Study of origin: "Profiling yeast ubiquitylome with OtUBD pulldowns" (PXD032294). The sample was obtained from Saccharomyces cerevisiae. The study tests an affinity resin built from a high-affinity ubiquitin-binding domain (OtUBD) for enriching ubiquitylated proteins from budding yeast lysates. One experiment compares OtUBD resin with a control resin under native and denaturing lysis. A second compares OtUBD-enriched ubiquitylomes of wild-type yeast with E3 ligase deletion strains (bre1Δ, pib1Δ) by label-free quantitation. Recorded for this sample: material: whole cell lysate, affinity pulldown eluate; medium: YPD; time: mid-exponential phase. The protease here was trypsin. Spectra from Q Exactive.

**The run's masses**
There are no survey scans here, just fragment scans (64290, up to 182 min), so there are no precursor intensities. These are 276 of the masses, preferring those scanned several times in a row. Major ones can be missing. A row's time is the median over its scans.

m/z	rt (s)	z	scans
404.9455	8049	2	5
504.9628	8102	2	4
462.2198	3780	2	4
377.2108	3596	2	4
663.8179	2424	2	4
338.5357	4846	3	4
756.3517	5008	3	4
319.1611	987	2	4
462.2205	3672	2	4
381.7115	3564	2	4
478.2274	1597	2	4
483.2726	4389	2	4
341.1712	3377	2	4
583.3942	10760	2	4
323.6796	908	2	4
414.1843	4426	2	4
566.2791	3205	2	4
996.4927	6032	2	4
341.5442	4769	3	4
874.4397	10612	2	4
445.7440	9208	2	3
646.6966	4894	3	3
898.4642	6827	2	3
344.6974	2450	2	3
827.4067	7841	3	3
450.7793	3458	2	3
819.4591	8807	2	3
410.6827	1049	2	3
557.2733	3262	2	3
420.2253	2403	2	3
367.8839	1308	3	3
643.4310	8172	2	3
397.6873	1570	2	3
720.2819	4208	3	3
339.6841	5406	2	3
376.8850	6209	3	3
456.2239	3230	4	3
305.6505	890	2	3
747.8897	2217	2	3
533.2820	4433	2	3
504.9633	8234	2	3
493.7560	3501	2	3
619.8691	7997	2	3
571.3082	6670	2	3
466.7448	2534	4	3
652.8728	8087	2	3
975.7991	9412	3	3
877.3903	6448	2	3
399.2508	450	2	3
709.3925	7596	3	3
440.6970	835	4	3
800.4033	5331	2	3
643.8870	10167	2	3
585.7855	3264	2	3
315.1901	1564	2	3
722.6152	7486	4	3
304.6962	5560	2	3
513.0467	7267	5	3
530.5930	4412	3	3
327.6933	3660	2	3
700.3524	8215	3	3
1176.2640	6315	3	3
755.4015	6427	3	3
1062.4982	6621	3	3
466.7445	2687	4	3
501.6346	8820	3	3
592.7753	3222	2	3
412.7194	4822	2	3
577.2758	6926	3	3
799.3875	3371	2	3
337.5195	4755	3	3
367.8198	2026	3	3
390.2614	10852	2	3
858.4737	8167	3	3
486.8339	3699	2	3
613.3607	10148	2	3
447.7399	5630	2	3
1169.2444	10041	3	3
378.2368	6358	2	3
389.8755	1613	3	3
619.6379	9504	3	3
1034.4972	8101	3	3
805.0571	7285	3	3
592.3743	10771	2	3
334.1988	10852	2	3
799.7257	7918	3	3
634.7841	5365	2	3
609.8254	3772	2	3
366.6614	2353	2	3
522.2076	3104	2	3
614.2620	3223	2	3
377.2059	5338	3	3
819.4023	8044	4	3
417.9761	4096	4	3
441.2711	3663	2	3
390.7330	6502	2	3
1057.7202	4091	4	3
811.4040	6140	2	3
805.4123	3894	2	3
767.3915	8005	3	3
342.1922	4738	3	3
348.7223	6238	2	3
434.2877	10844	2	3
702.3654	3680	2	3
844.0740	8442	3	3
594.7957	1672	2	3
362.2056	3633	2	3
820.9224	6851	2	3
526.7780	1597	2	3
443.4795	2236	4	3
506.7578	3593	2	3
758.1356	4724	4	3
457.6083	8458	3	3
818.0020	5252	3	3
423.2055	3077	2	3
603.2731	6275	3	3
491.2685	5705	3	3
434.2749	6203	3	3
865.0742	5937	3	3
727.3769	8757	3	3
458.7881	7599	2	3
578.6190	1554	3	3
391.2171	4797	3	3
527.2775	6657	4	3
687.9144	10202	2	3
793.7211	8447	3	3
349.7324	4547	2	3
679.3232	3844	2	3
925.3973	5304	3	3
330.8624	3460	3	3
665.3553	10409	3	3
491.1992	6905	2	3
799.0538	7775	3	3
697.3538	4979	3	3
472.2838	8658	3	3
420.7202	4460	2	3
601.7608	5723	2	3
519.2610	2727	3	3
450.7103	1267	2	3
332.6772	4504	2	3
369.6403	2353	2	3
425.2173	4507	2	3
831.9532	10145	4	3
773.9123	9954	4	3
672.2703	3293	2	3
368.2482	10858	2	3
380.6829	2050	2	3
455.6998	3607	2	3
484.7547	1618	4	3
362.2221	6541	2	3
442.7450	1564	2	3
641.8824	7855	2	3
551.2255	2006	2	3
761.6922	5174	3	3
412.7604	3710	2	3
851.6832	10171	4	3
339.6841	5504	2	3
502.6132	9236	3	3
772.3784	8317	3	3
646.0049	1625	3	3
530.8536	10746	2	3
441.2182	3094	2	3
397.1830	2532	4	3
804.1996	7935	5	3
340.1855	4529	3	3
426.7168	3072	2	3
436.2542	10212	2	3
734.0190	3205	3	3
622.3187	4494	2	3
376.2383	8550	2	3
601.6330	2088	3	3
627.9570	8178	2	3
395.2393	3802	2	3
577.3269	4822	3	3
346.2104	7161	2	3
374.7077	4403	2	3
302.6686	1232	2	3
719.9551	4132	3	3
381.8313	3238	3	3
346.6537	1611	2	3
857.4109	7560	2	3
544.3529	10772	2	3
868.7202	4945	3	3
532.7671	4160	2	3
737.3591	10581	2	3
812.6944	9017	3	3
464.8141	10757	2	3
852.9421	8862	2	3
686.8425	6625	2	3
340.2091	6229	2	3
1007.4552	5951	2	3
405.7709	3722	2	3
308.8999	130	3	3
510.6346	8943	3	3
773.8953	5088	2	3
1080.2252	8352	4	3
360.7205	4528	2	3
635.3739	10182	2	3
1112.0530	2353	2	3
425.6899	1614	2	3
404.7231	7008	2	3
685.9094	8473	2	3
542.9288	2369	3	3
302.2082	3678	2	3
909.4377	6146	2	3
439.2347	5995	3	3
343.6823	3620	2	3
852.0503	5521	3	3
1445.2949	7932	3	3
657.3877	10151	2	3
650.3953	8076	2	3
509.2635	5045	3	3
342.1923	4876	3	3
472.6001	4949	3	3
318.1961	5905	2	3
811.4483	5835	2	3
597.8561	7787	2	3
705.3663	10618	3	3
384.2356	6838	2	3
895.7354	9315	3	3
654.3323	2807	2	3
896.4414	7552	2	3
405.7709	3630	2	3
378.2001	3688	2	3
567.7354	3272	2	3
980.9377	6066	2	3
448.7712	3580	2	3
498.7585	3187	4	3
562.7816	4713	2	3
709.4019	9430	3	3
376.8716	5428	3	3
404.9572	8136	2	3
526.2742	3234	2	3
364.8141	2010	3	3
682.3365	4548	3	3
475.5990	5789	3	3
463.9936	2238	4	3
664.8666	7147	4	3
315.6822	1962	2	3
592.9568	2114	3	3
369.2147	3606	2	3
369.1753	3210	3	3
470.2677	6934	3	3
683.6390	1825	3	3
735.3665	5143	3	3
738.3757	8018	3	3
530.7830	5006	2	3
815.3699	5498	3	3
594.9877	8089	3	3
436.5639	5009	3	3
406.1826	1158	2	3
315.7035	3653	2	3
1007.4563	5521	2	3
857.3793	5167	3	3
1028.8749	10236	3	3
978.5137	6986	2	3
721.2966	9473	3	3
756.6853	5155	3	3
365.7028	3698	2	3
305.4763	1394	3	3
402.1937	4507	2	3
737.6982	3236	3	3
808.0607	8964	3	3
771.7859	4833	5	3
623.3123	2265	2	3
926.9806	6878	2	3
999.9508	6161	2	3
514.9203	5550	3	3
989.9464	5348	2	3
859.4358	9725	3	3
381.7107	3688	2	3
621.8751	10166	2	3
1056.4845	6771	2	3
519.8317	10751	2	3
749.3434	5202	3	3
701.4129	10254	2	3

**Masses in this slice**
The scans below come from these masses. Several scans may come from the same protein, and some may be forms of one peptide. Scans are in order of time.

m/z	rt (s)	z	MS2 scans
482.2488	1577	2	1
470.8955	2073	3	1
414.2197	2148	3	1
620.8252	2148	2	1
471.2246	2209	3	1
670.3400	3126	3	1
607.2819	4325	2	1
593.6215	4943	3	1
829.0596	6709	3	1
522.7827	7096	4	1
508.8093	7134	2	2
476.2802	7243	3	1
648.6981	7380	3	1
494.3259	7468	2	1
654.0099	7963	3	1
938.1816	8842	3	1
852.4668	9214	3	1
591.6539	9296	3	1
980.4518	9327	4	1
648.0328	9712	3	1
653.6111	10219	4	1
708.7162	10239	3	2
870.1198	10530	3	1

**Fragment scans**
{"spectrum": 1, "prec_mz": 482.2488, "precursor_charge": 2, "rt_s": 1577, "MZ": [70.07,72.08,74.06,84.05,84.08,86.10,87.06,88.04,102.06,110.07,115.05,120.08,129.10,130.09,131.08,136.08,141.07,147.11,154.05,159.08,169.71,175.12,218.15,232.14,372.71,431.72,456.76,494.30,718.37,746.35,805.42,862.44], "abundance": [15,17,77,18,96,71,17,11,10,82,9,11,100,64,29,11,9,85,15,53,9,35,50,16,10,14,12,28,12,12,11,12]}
Best hit: TGSSHYLAK
Confidence: 0.99
Protein: Alpha-factor-transporting ATPase (STE6, P12866)
Peaks accounted for: 74.06 a1, 84.08 immonium K-NH3, 86.10 immonium L/I, 110.07 immonium H, 129.10 y1-H2O, 130.09 y1-NH3, 131.08 a2, 136.08 immonium Y, 141.07 b2-H2O, 147.11 y1, 159.08 b2, 218.15 y2, 431.72 y8^2, 494.30 y4, 746.35 b7, 805.42 y7, 862.44 y8

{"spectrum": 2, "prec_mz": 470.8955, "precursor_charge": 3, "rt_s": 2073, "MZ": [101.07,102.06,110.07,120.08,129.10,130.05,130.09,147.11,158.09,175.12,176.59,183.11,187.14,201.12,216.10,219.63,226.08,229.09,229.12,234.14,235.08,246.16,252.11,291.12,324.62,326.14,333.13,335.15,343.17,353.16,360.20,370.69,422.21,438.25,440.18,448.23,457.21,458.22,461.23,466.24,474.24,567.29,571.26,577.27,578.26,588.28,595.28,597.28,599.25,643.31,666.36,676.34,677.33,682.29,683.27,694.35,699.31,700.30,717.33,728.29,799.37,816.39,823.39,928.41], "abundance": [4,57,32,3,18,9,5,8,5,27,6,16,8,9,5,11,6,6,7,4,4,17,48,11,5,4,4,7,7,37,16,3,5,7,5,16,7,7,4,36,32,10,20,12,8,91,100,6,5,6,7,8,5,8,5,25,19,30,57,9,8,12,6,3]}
Best hit: HNTLEVENNNAR
Confidence: 0.99
Protein: Alpha-factor-transporting ATPase (STE6, P12866)
Peaks accounted for: 102.06 immonium E, 110.07 immonium H, 158.09 y1-NH3, 175.12 y1, 201.12 int EV-CO, 216.10 int NT, 229.09 int NN, 229.12 int EV, 235.08 b2-NH3, 246.16 y2, 252.11 b2, 335.15 b3-H2O, 343.17 y3-NH3, 353.16 b3, 360.20 y3, 438.25 a4, 448.23 b4-H2O, 457.21 y4-NH3, 458.22 int NTLE, 466.24 b4, 474.24 y4, 567.29 a5, 571.26 y5-NH3, 577.27 b5-H2O, 588.28 y5, 595.28 b5, 666.36 a6, 676.34 b6-H2O, 694.35 b6, 699.31 y6-H2O, 700.30 y6-NH3, 717.33 y6, 799.37 y7-NH3, 816.39 y7, 823.39 b7, 928.41 y8-NH3

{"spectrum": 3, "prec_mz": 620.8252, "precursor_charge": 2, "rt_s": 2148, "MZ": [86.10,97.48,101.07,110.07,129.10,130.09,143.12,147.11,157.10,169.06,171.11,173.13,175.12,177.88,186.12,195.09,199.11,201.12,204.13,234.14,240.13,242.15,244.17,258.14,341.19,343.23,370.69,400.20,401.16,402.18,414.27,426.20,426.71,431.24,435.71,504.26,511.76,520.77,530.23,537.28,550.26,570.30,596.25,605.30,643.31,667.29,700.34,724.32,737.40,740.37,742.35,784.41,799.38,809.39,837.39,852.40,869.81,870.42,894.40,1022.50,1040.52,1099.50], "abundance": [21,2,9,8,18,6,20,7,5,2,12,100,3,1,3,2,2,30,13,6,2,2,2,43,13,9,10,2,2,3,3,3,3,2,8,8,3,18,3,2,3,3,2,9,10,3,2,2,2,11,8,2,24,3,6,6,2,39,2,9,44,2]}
Best hit: TVGIAGHTYHGK
Confidence: 0.99
Protein: Alpha-factor-transporting ATPase (STE6, P12866)
Peaks accounted for: 86.10 immonium L/I, 110.07 immonium H, 129.10 y1-H2O, 130.09 y1-NH3, 143.12 int GI-CO, 147.11 y1, 157.10 int VG, 171.11 int GI, 173.13 a2, 186.12 y2-H2O, 195.09 int GH, 201.12 b2, 204.13 y2, 240.13 b3-H2O, 242.15 int GIA, 258.14 b3, 341.19 y3, 400.20 y7^2, 402.18 int HTY, 426.71 y8-H2O^2, 435.71 y8^2, 504.26 y4, 511.76 y10-H2O^2, 520.77 y10^2, 570.30 y11^2, 605.30 y5, 737.40 b8, 742.35 y6, 799.38 y7, 852.40 y8-H2O, 870.42 y8, 1022.50 y10-H2O, 1040.52 y10

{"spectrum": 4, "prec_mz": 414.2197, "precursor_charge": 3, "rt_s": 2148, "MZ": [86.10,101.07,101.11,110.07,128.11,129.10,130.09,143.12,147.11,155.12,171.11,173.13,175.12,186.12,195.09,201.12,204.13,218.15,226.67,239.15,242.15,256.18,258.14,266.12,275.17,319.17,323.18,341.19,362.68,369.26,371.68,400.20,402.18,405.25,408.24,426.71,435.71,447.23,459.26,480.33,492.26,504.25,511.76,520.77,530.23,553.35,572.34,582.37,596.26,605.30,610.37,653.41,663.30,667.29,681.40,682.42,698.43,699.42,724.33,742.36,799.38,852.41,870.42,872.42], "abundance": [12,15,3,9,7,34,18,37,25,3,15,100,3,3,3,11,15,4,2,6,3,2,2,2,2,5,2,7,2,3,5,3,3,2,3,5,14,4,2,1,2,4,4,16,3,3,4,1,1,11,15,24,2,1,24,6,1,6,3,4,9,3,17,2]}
The same neutral mass as scan 3, in a different charge state and at about the same time. The peaks in common include scan 3's y4, y5, y6, y7, y7^2, y8, y8^2 and y10^2.
Best hit: TVGIAGHTYHGK
Confidence: 0.99
Protein: Alpha-factor-transporting ATPase (STE6, P12866)
Peaks accounted for: 86.10 immonium L/I, 101.11 immonium K, 110.07 immonium H, 129.10 y1-H2O, 130.09 y1-NH3, 143.12 int GI-CO, 147.11 y1, 171.11 int GI, 173.13 a2, 186.12 y2-H2O, 195.09 int GH, 201.12 b2, 204.13 y2, 242.15 int GIA, 258.14 b3, 266.12 int AGH, 323.18 y3-H2O, 341.19 y3, 362.68 y6-H2O^2, 371.68 y6^2, 400.20 y7^2, 402.18 int HTY, 426.71 y8-H2O^2, 435.71 y8^2, 492.26 y9^2, 504.25 y4, 511.76 y10-H2O^2, 520.77 y10^2, 605.30 y5, 742.36 y6, 799.38 y7, 852.41 y8-H2O, 870.42 y8
Probable second peptide in the scan: VRLPSGAK, charge 2, m/z 414.26; its peaks: 218.15 y2, 256.18 b2, 275.17 y3, 369.26 b3, 459.26 y5, 553.35 b5, 572.34 y6, 610.37 b6, 681.40 b7

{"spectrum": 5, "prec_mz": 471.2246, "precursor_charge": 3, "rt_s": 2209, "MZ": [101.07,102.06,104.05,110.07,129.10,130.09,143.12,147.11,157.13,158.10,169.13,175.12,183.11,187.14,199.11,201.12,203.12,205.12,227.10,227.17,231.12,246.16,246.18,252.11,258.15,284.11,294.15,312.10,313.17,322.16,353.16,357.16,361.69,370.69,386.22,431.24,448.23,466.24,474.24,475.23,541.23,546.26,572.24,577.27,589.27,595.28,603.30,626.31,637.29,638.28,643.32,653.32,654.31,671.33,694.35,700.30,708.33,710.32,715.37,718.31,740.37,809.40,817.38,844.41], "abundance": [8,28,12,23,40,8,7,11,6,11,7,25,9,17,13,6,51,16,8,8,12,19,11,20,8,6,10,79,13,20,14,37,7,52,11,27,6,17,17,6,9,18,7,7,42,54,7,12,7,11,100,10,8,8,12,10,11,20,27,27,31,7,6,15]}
Relative to scan 2, the neutral mass is about 0.99 Da heavier. Shared peaks include that scan's b2, b3, b4, b5, b6, y1, y2 and y4. Moved by the same mass: scan 2's y5 to 589.27, y6 to 718.31, y7 to 817.38.
Best hit: HNTLEVEN[+0.9840]NNAR
Confidence: 0.80
Other contenders: HNTLEVENNN[+0.9840]AR [0.10]; HNTLEVENN[+0.9840]NAR [0.05]
The doubt is over which residue is modified.
Protein: Alpha-factor-transporting ATPase (STE6, P12866)
Peaks accounted for (top candidate): 102.06 immonium E, 110.07 immonium H, 175.12 y1, 246.16 y2, 252.11 b2, 353.16 b3, 448.23 b4-H2O, 466.24 b4, 474.24 y4, 572.24 y5-NH3, 577.27 b5-H2O, 589.27 y5, 595.28 b5, 694.35 b6, 700.30 y6-H2O, 718.31 y6, 817.38 y7

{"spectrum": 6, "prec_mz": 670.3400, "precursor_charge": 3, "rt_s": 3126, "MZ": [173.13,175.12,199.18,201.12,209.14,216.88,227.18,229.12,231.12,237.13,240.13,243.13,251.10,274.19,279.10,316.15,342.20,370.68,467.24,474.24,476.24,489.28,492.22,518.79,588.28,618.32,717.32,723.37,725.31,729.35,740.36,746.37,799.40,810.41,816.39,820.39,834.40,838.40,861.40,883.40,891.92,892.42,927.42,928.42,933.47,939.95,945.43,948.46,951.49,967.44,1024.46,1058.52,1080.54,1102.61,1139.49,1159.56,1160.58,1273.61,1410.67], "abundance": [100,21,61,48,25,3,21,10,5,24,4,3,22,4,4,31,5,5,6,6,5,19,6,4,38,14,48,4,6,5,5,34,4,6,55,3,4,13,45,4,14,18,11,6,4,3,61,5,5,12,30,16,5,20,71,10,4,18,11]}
Compared with scan 2, the neutral mass is about 598.33 Da heavier. Recurring here: that scan's y1, y4, y5, y6 and y7. Shifted by that mass: scan 2's b3 to 951.49 (b8 here).
Best hit: ILDEKHNTLEVENNNAR
Confidence: 0.99
Protein: Alpha-factor-transporting ATPase (STE6, P12866)
Peaks accounted for: 175.12 y1, 199.18 a2, 201.12 int LD-CO, 227.18 b2, 229.12 int LD, 243.13 int LE, 342.20 b3, 467.24 b8-H2O^2, 474.24 y4, 476.24 b8^2, 588.28 y5, 717.32 y6, 816.39 y7, 834.40 y14^2, 883.40 y15-NH3^2, 891.92 y15^2, 892.42 y15^2 isotope, 927.42 y8-H2O, 928.42 y8-NH3, 933.47 b8-H2O, 939.95 y16-NH3^2, 945.43 y8, 948.46 y16^2, 951.49 b8, 1058.52 y9, 1159.56 y10, 1273.61 y11, 1410.67 y12

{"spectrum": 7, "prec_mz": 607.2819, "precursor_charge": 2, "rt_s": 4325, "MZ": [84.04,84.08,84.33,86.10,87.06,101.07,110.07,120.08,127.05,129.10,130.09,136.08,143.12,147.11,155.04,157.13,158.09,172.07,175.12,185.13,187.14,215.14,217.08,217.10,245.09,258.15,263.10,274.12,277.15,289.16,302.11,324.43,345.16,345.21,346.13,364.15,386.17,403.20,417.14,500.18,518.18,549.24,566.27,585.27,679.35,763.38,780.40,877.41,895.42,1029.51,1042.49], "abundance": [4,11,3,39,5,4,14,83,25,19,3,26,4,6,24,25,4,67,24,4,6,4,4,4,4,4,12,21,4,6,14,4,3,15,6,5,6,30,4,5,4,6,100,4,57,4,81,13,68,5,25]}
Best hit: GNFDTLYNNR
Confidence: 0.99
Protein: Alpha-factor-transporting ATPase (STE6, P12866)
Peaks accounted for: 86.10 immonium L/I, 87.06 immonium N, 120.08 immonium F, 136.08 immonium Y, 155.04 b2-NH3, 158.09 y1-NH3, 172.07 b2, 175.12 y1, 187.14 int TL-CO, 215.14 int TL, 217.08 int DT, 263.10 int FD, 277.15 int LY, 289.16 y2, 302.11 b3-NH3, 364.15 int FDT, 386.17 y3-NH3, 403.20 y3, 417.14 b4-NH3, 518.18 b5-NH3, 549.24 y4-NH3, 566.27 y4, 679.35 y5, 780.40 y6, 877.41 y7-H2O, 895.42 y7, 1042.49 y8

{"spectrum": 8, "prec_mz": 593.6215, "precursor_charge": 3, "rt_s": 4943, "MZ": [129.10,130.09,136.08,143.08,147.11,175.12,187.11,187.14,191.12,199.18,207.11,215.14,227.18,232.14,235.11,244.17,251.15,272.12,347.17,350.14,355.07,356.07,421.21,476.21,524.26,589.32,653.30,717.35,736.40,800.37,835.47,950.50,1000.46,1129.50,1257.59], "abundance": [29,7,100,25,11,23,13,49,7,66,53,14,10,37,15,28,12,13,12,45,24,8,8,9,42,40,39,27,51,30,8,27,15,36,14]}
Best hit: AAEIHKEAEFEYWR
Confidence: 0.99
Protein: ULP1-interacting protein 3 (UIP3, P39547)
Peaks accounted for: 136.08 immonium Y, 143.08 b2, 175.12 y1, 272.12 b3, 524.26 y3, 653.30 y4, 800.37 y5, 1000.46 y7, 1129.50 y8, 1257.59 y9

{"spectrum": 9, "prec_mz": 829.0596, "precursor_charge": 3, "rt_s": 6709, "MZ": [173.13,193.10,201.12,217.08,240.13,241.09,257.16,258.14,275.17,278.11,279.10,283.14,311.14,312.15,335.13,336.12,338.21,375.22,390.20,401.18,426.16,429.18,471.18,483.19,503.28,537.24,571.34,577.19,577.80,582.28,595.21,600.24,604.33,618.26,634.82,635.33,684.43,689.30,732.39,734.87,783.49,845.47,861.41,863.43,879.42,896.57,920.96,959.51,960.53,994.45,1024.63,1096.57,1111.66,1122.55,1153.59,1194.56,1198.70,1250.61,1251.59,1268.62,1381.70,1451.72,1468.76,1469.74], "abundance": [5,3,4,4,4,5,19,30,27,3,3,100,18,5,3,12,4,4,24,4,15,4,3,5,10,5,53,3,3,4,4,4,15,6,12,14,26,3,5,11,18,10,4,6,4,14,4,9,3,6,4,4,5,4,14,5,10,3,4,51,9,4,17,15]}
Best hit: FYDGYNGSISIN[+0.9840]GHNIQTIDQK
Confidence: 0.99
Protein: Alpha-factor-transporting ATPase (STE6, P12866)
Peaks accounted for: 173.13 int SI-CO, 201.12 int SI, 257.16 y2-H2O, 258.14 y2-NH3, 275.17 y2, 278.11 int YN, 279.10 int YD, 283.14 a2, 311.14 b2, 335.13 int GYN, 336.12 int YDG, 390.20 y3, 426.16 b3, 483.19 b4, 503.28 y4, 604.33 y5, 634.82 y11^2, 732.39 y6, 734.87 y13^2, 845.47 y7, 863.43 y16^2, 959.51 y8, 1096.57 y9, 1153.59 y10, 1250.61 y11-H2O, 1251.59 y11-NH3, 1268.62 y11, 1381.70 y12

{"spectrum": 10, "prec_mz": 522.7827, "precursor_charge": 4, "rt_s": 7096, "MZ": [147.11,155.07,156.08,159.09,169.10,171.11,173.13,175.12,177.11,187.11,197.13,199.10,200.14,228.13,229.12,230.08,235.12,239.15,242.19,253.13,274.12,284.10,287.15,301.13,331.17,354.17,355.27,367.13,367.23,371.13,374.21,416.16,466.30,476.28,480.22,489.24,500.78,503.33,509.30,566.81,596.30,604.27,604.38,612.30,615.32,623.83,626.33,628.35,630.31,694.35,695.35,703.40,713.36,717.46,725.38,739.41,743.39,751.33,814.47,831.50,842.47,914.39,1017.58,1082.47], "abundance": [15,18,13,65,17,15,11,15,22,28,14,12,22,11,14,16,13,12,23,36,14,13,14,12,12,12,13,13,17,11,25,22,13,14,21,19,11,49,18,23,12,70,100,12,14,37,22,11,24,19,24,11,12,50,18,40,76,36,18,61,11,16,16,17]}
Best hit: IKIDGTDVNDWNLTSLRK
Confidence: 0.99
Protein: Alpha-factor-transporting ATPase (STE6, P12866)
Peaks accounted for: 147.11 y1, 159.09 immonium W, 200.14 y3-NH3^2, 228.13 int NL, 229.12 int ID, 230.08 int ND, 242.19 b2, 301.13 int WN, 355.27 b3, 416.16 int NDW, 500.78 y8-NH3^2, 503.33 y4, 509.30 y8^2, 566.81 y9^2, 604.38 y5, 615.32 y10-NH3^2, 623.83 y10^2, 717.46 y6, 725.38 b7-H2O, 743.39 b7, 814.47 y7-NH3, 831.50 y7, 842.47 b8, 1017.58 y8

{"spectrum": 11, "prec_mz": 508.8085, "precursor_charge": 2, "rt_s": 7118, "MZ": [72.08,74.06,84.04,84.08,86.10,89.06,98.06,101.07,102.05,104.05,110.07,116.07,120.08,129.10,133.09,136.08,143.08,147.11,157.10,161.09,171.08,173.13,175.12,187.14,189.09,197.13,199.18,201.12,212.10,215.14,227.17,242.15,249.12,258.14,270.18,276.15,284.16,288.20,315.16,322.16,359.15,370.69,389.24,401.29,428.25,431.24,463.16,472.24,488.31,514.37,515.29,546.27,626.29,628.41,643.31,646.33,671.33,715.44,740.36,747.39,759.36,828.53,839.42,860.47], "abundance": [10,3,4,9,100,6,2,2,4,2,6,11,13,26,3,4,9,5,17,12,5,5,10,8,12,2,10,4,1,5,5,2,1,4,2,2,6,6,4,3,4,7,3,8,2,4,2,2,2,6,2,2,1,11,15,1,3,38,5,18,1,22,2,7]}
Best hit: STLSNLLLR
Confidence: 0.99
Protein: Alpha-factor-transporting ATPase (STE6, P12866)
Peaks accounted for: 74.06 immonium T, 86.10 immonium L/I, 161.09 a2, 171.08 b2-H2O, 173.13 int LS-CO, 175.12 y1, 187.14 int TL-CO, 189.09 b2, 197.13 int TL-H2O, 199.18 int LL-CO, 201.12 int LS, 215.14 int TL, 227.17 int LL, 284.16 b3-H2O, 288.20 y2, 315.16 int LSN, 401.29 y3, 514.37 y4, 628.41 y5, 715.44 y6, 828.53 y7

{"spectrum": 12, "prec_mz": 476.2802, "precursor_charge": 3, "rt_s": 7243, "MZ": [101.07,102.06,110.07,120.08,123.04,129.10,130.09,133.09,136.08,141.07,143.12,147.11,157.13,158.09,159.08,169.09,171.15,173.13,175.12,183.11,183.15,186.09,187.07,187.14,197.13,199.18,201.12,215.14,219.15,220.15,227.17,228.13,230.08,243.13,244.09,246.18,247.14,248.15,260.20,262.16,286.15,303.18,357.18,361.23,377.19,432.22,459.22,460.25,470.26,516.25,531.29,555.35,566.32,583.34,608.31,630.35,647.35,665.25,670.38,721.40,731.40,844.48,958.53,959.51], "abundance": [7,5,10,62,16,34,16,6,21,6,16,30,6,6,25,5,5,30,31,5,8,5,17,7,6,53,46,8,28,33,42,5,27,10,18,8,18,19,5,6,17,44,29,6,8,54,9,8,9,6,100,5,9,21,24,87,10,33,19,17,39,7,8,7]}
Best hit: LLIENITVVEQR
Confidence: 0.99
Protein: Alpha-factor-transporting ATPase (STE6, P12866)
Peaks accounted for: 101.07 immonium Q, 102.06 immonium E, 158.09 y1-NH3, 173.13 int TV-CO, 175.12 y1, 183.11 int TV-H2O, 187.14 int IT-CO, 197.13 int IT-H2O, 199.18 a2, 201.12 int TV, 215.14 int IT, 227.17 b2, 228.13 int NI, 243.13 int IE, 244.09 int EN, 286.15 y2-NH3, 303.18 y2, 357.18 int IEN, 432.22 y3, 470.26 int LIEN, 531.29 y4, 555.35 a5, 566.32 b5-NH3, 583.34 b5, 630.35 y5, 731.40 y6, 844.48 y7, 958.53 y8

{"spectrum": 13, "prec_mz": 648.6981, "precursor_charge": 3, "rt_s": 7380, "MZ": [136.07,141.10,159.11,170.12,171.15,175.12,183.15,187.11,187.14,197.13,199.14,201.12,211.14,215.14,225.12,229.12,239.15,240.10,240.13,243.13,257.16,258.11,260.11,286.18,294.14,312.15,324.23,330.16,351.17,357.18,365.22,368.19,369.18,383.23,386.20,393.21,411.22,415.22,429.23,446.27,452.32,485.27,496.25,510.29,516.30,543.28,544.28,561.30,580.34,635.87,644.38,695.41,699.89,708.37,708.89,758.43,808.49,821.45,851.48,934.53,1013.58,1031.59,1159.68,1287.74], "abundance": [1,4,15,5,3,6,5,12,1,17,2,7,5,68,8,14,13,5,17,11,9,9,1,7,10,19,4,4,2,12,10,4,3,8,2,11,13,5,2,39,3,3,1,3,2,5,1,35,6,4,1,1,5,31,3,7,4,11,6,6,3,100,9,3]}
Best hit: EISVVEQKPLLFN[+0.9840]GTIR
Confidence: 0.99
Protein: Alpha-factor-transporting ATPase (STE6, P12866)
Peaks accounted for: 159.11 int SV-CO, 171.15 int VV-CO, 175.12 y1, 183.15 int PL-CO, 187.11 int SV, 199.14 int VV, 201.12 int IS, 211.14 int PL, 215.14 a2, 225.12 b2-H2O, 229.12 int VE, 240.10 int EQ-H2O, 243.13 b2, 257.16 int QK, 258.11 int EQ, 286.18 int SVV, 312.15 b3-H2O, 324.23 int PLL, 330.16 b3, 357.18 int VEQ, 368.19 int EQK-H2O, 386.20 int EQK, 415.22 int SVVE, 429.23 b4, 446.27 y4, 452.32 int KPLL, 485.27 int VEQK, 510.29 b5-H2O, 516.30 y9^2, 543.28 y5-H2O, 561.30 y5, 580.34 y10^2, 635.87 y11-NH3^2, 644.38 y11^2, 699.89 y12-H2O^2, 708.37 y6, 708.89 y12^2, 758.43 y13^2, 821.45 y7, 851.48 y15^2, 934.53 y8, 1013.58 y9-H2O, 1031.59 y9, 1159.68 y10, 1287.74 y11

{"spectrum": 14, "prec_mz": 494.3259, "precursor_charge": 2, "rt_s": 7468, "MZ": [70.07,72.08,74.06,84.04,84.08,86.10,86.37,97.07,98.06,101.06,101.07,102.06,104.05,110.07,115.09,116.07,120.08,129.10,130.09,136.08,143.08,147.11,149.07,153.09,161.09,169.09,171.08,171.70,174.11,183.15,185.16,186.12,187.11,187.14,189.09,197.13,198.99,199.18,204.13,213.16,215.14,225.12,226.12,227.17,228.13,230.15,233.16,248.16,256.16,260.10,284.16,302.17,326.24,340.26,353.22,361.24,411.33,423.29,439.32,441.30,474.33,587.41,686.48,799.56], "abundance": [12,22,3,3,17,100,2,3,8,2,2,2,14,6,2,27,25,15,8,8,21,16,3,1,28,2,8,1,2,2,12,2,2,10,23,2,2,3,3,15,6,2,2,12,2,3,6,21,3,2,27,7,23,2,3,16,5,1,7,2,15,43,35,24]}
Best hit: STLVLLLTK
Confidence: 0.99
Protein: Alpha-factor-transporting ATPase (STE6, P12866)
Peaks accounted for: 72.08 immonium V, 74.06 immonium T, 84.08 immonium K-NH3, 86.10 immonium L/I, 129.10 y1-H2O, 130.09 y1-NH3, 147.11 y1, 161.09 a2, 171.08 b2-H2O, 185.16 int LV-CO, 187.14 int TL-CO, 189.09 b2, 197.13 int TL-H2O, 199.18 int LL-CO, 213.16 int LV, 215.14 int TL, 227.17 int LL, 230.15 y2-H2O, 248.16 y2, 284.16 b3-H2O, 302.17 b3, 326.24 int LVL, 340.26 int LLL, 361.24 y3, 439.32 int LVLL, 441.30 int LLLT, 474.33 y4, 587.41 y5, 686.48 y6, 799.56 y7

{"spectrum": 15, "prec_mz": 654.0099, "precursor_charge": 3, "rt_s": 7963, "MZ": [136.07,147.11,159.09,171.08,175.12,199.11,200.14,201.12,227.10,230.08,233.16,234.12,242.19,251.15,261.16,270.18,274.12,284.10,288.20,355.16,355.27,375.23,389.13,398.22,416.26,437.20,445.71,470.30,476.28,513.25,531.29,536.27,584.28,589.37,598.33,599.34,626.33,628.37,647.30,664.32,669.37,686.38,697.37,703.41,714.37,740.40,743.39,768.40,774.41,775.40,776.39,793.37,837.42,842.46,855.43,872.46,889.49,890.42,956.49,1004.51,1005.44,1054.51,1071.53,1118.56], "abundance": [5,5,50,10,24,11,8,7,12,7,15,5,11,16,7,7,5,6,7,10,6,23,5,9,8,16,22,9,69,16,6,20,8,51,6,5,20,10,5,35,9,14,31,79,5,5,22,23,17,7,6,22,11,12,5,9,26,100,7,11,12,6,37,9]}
Relative to scan 10, the neutral mass is about 128.09 Da lighter. Shared peaks include that scan's b2, b3, b7 and b8. Shifted by that mass: that scan's y4 to 375.23 (y3 here), y5 to 476.28 (y4 here), y6 to 589.37 (y5 here), y7 to 703.41 (y6 here), y8 to 889.49 (y7 here).
Best hit: IKIDGTDVNDWNLTSLR
Confidence: 0.99
Protein: Alpha-factor-transporting ATPase (STE6, P12866)
Peaks accounted for: 159.09 immonium W, 175.12 y1, 201.12 int SL, 230.08 int ND, 242.19 b2, 288.20 y2, 355.27 b3, 375.23 y3, 389.13 int DGTD, 470.30 b4, 476.28 y4, 536.27 b10^2, 589.37 y5, 628.37 b6, 686.38 y6-NH3, 703.41 y6, 743.39 b7, 842.46 b8, 872.46 y7-NH3, 889.49 y7, 1004.51 y8, 1054.51 b10-NH3, 1071.53 b10, 1118.56 y9

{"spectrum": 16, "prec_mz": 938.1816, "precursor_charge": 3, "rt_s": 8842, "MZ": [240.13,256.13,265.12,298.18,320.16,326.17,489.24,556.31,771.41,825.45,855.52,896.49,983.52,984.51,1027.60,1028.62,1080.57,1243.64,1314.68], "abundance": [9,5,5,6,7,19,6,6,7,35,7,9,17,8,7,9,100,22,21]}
Best hit: EKKPIVSIQNLTFAYPSAPTAFVYK
Confidence: 0.90
Protein: Alpha-factor-transporting ATPase (STE6, P12866)
Peaks accounted for: 240.13 b2-H2O, 256.13 int PSA, 320.16 int TFA, 556.31 y4, 825.45 y7, 896.49 y8, 983.52 y9, 1080.57 y10, 1243.64 y11, 1314.68 y12

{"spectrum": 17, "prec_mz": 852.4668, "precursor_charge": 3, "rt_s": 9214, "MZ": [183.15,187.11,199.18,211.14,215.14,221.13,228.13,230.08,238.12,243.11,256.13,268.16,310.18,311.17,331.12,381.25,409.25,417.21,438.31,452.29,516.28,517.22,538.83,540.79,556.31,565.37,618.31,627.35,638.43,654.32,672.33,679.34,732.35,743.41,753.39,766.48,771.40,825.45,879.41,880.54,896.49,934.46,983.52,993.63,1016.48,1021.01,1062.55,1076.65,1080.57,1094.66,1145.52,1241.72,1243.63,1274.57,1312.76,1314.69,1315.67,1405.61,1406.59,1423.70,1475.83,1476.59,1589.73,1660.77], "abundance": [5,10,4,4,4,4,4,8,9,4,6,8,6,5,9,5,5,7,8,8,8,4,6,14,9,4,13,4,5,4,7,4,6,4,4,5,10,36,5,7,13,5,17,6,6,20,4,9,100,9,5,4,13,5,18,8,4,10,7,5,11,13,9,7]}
Compared with scan 16, the neutral mass is about 257.14 Da lighter. Shared peaks include that scan's y4, y7, y8, y9, y10 and y11.
Best hit: KPIVSIQNLTFAYPSAPTAFVYK
Confidence: 0.99
Protein: Alpha-factor-transporting ATPase (STE6, P12866)
Peaks accounted for: 187.11 int VS, 211.14 b4-NH3^2, 215.14 int LT, 228.13 int NL, 238.12 int PSA-H2O, 243.11 int QN, 256.13 int PSA, 310.18 y2, 409.25 y3, 417.21 int PTAF, 438.31 b4, 516.28 int PTAFV, 538.83 b10-H2O^2, 540.79 y10^2, 556.31 y4, 627.35 y5, 638.43 b6, 679.34 int PTAFVY, 766.48 b7, 825.45 y7, 896.49 y8, 983.52 y9, 1062.55 y10-H2O, 1076.65 b10-H2O, 1080.57 y10, 1094.66 b10, 1241.72 b11, 1243.63 y11, 1312.76 b12, 1475.83 b13

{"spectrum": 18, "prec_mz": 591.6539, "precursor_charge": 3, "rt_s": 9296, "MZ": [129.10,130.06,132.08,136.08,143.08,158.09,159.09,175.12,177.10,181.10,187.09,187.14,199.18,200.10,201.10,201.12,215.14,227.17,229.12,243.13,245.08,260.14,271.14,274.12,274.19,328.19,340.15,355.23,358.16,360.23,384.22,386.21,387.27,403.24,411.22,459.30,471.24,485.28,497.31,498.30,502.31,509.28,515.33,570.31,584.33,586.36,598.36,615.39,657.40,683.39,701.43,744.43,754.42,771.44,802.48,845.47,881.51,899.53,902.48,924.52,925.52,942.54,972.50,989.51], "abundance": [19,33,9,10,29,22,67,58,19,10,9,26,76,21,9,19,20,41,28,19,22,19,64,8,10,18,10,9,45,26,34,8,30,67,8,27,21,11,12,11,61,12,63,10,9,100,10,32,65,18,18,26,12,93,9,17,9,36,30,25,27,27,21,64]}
Best hit: AAQLLTWSMNAAQLVR
Confidence: 0.99
Protein: Alpha-factor-transporting ATPase (STE6, P12866)
Peaks accounted for: 143.08 b2, 158.09 y1-NH3, 159.09 immonium W, 175.12 y1, 187.14 int LT-CO, 199.18 int LL-CO, 200.10 int AQ, 215.14 int LT, 227.17 int LL, 271.14 b3, 274.12 int WS, 274.19 y2, 355.23 int QLL, 384.22 b4, 387.27 y3, 497.31 b5, 498.30 y4-NH3, 515.33 y4, 586.36 y5, 598.36 b6, 657.40 y6, 754.42 y7-NH3, 771.44 y7, 902.48 y8, 972.50 y9-NH3, 989.51 y9

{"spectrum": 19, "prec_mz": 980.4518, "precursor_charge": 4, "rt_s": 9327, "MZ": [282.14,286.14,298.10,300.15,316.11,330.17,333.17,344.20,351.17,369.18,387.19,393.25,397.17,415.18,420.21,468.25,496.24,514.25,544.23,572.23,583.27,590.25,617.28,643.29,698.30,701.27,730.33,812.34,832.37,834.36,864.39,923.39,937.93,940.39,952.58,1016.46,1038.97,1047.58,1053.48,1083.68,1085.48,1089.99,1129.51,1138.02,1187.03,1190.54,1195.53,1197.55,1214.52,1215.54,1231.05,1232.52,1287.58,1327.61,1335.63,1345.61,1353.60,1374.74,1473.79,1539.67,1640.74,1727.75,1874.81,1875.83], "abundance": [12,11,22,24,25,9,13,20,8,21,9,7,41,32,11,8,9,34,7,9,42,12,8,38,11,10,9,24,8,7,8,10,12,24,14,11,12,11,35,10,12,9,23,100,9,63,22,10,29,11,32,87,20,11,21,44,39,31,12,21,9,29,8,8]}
Best hit: EGEVVESGTQSELLADPTTTFSTWYHLQNDYSDAK
Confidence: 0.99
Protein: Alpha-factor-transporting ATPase (STE6, P12866)
Peaks accounted for: 286.14 int GEV, 298.10 b3-H2O, 300.15 int LAD, 316.11 b3, 330.17 int SEL, 333.17 y3, 387.19 a4, 397.17 b4-H2O, 415.18 b4, 420.21 y4, 496.24 b5-H2O, 514.25 b5, 583.27 y5, 643.29 b6, 698.30 y6, 730.33 b7, 812.34 y7, 864.39 y14^2, 923.39 y8-NH3, 937.93 y15^2, 940.39 y8, 1016.46 b10, 1038.97 y17^2, 1053.48 y9, 1085.48 b11-H2O, 1129.51 y19-NH3^2, 1138.02 y19^2, 1187.03 y20-NH3^2, 1190.54 y10, 1195.53 y20^2, 1214.52 b12-H2O, 1231.05 y21^2, 1232.52 b12, 1287.58 y22^2, 1327.61 b13-H2O, 1335.63 y23-NH3^2, 1345.61 b13, 1353.60 y11, 1539.67 y12, 1640.74 y13, 1727.75 y14, 1874.81 y15

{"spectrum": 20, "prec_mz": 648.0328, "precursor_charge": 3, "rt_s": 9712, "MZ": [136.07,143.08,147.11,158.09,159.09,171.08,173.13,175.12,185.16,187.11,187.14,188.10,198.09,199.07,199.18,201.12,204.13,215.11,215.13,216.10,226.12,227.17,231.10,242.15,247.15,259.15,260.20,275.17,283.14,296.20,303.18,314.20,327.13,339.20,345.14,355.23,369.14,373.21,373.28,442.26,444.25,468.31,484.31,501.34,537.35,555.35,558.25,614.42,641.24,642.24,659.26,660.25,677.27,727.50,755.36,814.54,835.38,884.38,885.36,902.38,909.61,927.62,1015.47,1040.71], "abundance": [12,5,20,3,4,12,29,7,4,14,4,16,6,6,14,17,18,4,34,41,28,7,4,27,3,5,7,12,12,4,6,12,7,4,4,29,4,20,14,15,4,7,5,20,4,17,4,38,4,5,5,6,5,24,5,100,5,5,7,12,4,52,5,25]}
Best hit: NTESSTGPQLLSIIQIIK
Confidence: 0.99
Protein: Alpha-factor-transporting ATPase (STE6, P12866)
Peaks accounted for: 147.11 y1, 173.13 int LS-CO, 187.14 y3^2, 188.10 a2, 198.09 b2-H2O, 199.07 b2-NH3, 199.18 int LL-CO, 201.12 int LS, 216.10 b2, 226.12 int PQ, 227.17 int LL, 231.10 int TE, 242.15 int QL, 260.20 y2, 283.14 int GPQ, 296.20 int LLS-H2O, 314.20 int LLS, 327.13 b3-H2O, 339.20 int PQL, 345.14 b3, 355.23 int QLL, 373.28 y3, 442.26 int QLLS, 468.31 int IIQI, 484.31 y4-NH3, 501.34 y4, 614.42 y5, 659.26 b7-H2O, 660.25 b7-NH3, 677.27 b7, 727.50 y6, 814.54 y7, 884.38 b9-H2O, 885.36 b9-NH3, 902.38 b9, 909.61 y8-H2O, 927.62 y8, 1015.47 b10, 1040.71 y9

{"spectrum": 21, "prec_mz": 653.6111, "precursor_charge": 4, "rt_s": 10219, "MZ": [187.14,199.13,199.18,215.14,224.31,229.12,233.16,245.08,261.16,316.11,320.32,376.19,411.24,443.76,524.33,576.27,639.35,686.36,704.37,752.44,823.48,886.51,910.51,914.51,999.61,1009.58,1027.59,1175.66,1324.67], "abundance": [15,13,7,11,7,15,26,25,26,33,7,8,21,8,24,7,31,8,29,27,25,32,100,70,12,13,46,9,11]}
Best hit: AFIRDTPILFLDEAVSALDIVHR
Confidence: 0.99
Protein: Alpha-factor-transporting ATPase (STE6, P12866)
Peaks accounted for: 229.12 int LD, 233.16 int FI-CO, 245.08 int DE, 261.16 int FI, 316.11 int DEA, 376.19 int FLD, 411.24 y3, 524.33 y4, 639.35 y5, 686.36 b6-H2O, 704.37 b6, 752.44 y6, 823.48 y7, 886.51 a8, 910.51 y8, 914.51 b8, 1009.58 y9, 1027.59 b9, 1324.67 y12

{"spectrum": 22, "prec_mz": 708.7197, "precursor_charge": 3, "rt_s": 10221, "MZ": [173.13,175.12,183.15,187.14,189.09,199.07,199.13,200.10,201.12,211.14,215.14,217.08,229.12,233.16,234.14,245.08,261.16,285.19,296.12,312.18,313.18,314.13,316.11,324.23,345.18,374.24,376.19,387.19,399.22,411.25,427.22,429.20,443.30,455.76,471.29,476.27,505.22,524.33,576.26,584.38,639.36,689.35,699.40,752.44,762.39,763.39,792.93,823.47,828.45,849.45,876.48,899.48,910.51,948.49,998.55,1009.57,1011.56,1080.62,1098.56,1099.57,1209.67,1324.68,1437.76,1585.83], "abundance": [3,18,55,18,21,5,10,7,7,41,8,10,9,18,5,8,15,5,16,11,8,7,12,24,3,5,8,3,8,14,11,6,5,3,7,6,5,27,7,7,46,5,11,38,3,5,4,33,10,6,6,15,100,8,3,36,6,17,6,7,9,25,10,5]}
Against scan 21, the neutral mass is about 487.28 Da lighter. Recurring here: scan 21's y3, y4, y5, y6, y7, y8, y9 and y12.
Best hit: DTPILFLDEAVSALDIVHR
Confidence: 0.90
Protein: Alpha-factor-transporting ATPase (STE6, P12866)
Peaks accounted for: 175.12 y1, 183.15 int PI-CO, 189.09 a2, 199.07 b2-H2O, 201.12 int LD-CO, 211.14 int PI, 217.08 b2, 229.12 int LD, 233.16 int LF-CO, 245.08 int DE, 261.16 int LF, 296.12 b3-H2O, 312.18 y2, 314.13 b3, 316.11 int DEA, 324.23 int PIL, 374.24 int ILF, 376.19 int FLD, 387.19 int EAVS, 399.22 a4, 411.25 y3, 427.22 b4, 429.20 int LDEA, 455.76 y8^2, 471.29 int PILF, 524.33 y4, 584.38 int PILFL, 639.36 y5, 699.40 int PILFLD, 752.44 y6, 792.93 y14^2, 823.47 y7, 849.45 y15^2, 910.51 y8, 1009.57 y9, 1080.62 y10, 1209.67 y11, 1324.68 y12, 1437.76 y13

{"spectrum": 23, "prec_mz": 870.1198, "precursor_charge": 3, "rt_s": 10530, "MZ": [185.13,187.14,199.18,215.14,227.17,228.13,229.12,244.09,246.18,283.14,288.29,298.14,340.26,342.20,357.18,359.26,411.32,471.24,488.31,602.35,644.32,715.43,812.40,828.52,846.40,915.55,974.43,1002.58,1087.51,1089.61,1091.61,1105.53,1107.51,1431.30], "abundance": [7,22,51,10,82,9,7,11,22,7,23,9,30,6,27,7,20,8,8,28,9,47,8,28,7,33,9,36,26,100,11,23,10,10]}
Best hit: ILILDEC[+45.9877]TSALDSVSSSIINEIVK
Confidence: 0.99
Protein: Alpha-factor-transporting ATPase (STE6, P12866)
Peaks accounted for: 185.13 int AL, 199.18 a2, 227.17 b2, 228.13 int IN, 229.12 int LD, 244.09 int NE, 246.18 y2, 340.26 b3, 342.20 int ILD, 357.18 int INE, 359.26 y3, 471.24 int ILDE, 488.31 y4, 602.35 y5, 715.43 y6, 828.52 y7, 846.40 b7, 915.55 y8, 1002.58 y9, 1087.51 b10-H2O, 1089.61 y10, 1105.53 b10

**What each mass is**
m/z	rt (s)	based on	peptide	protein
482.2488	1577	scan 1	TGSSHYLAK	STE6
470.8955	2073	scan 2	HNTLEVENNNAR	STE6
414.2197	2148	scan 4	TVGIAGHTYHGK	STE6
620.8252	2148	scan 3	TVGIAGHTYHGK	STE6
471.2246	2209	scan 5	HNTLEVEN[+0.9840]NNAR (site uncertain)	STE6
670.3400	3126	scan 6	ILDEKHNTLEVENNNAR	STE6
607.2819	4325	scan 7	GNFDTLYNNR	STE6
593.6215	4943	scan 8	AAEIHKEAEFEYWR	UIP3
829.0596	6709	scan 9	FYDGYNGSISIN[+0.9840]GHNIQTIDQK	STE6
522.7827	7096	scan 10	IKIDGTDVNDWNLTSLRK	STE6
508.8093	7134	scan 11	STLSNLLLR	STE6
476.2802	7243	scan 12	LLIENITVVEQR	STE6
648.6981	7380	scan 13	EISVVEQKPLLFN[+0.9840]GTIR	STE6
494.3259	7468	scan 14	STLVLLLTK	STE6
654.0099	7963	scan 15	IKIDGTDVNDWNLTSLR	STE6
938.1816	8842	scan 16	EKKPIVSIQNLTFAYPSAPTAFVYK	STE6
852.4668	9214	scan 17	KPIVSIQNLTFAYPSAPTAFVYK	STE6
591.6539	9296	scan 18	AAQLLTWSMNAAQLVR	STE6
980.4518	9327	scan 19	EGEVVESGTQSELLADPTTTFSTWYHLQNDYSDAK	STE6
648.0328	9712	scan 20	NTESSTGPQLLSIIQIIK	STE6
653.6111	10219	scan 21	AFIRDTPILFLDEAVSALDIVHR	STE6
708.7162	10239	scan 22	DTPILFLDEAVSALDIVHR	STE6
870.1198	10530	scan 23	ILILDEC[+45.9877]TSALDSVSSSIINEIVK	STE6

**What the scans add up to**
- Scans 1, 2, 3, 4, 5, 6, 7, 9, 10, 11, 12, 13, 14, 15, 16, 17, 18, 19, 20, 21, 22 and 23: 20 peptides of Alpha-factor-transporting ATPase (STE6, P12866). These scans cover residues 212-227, 399-441, 519-541, 578-612, 688-705, 753-761, 1018-1071, 1094-1102, 1111-1145, 1210-1233 and 1269-1278 of its 1290 residues.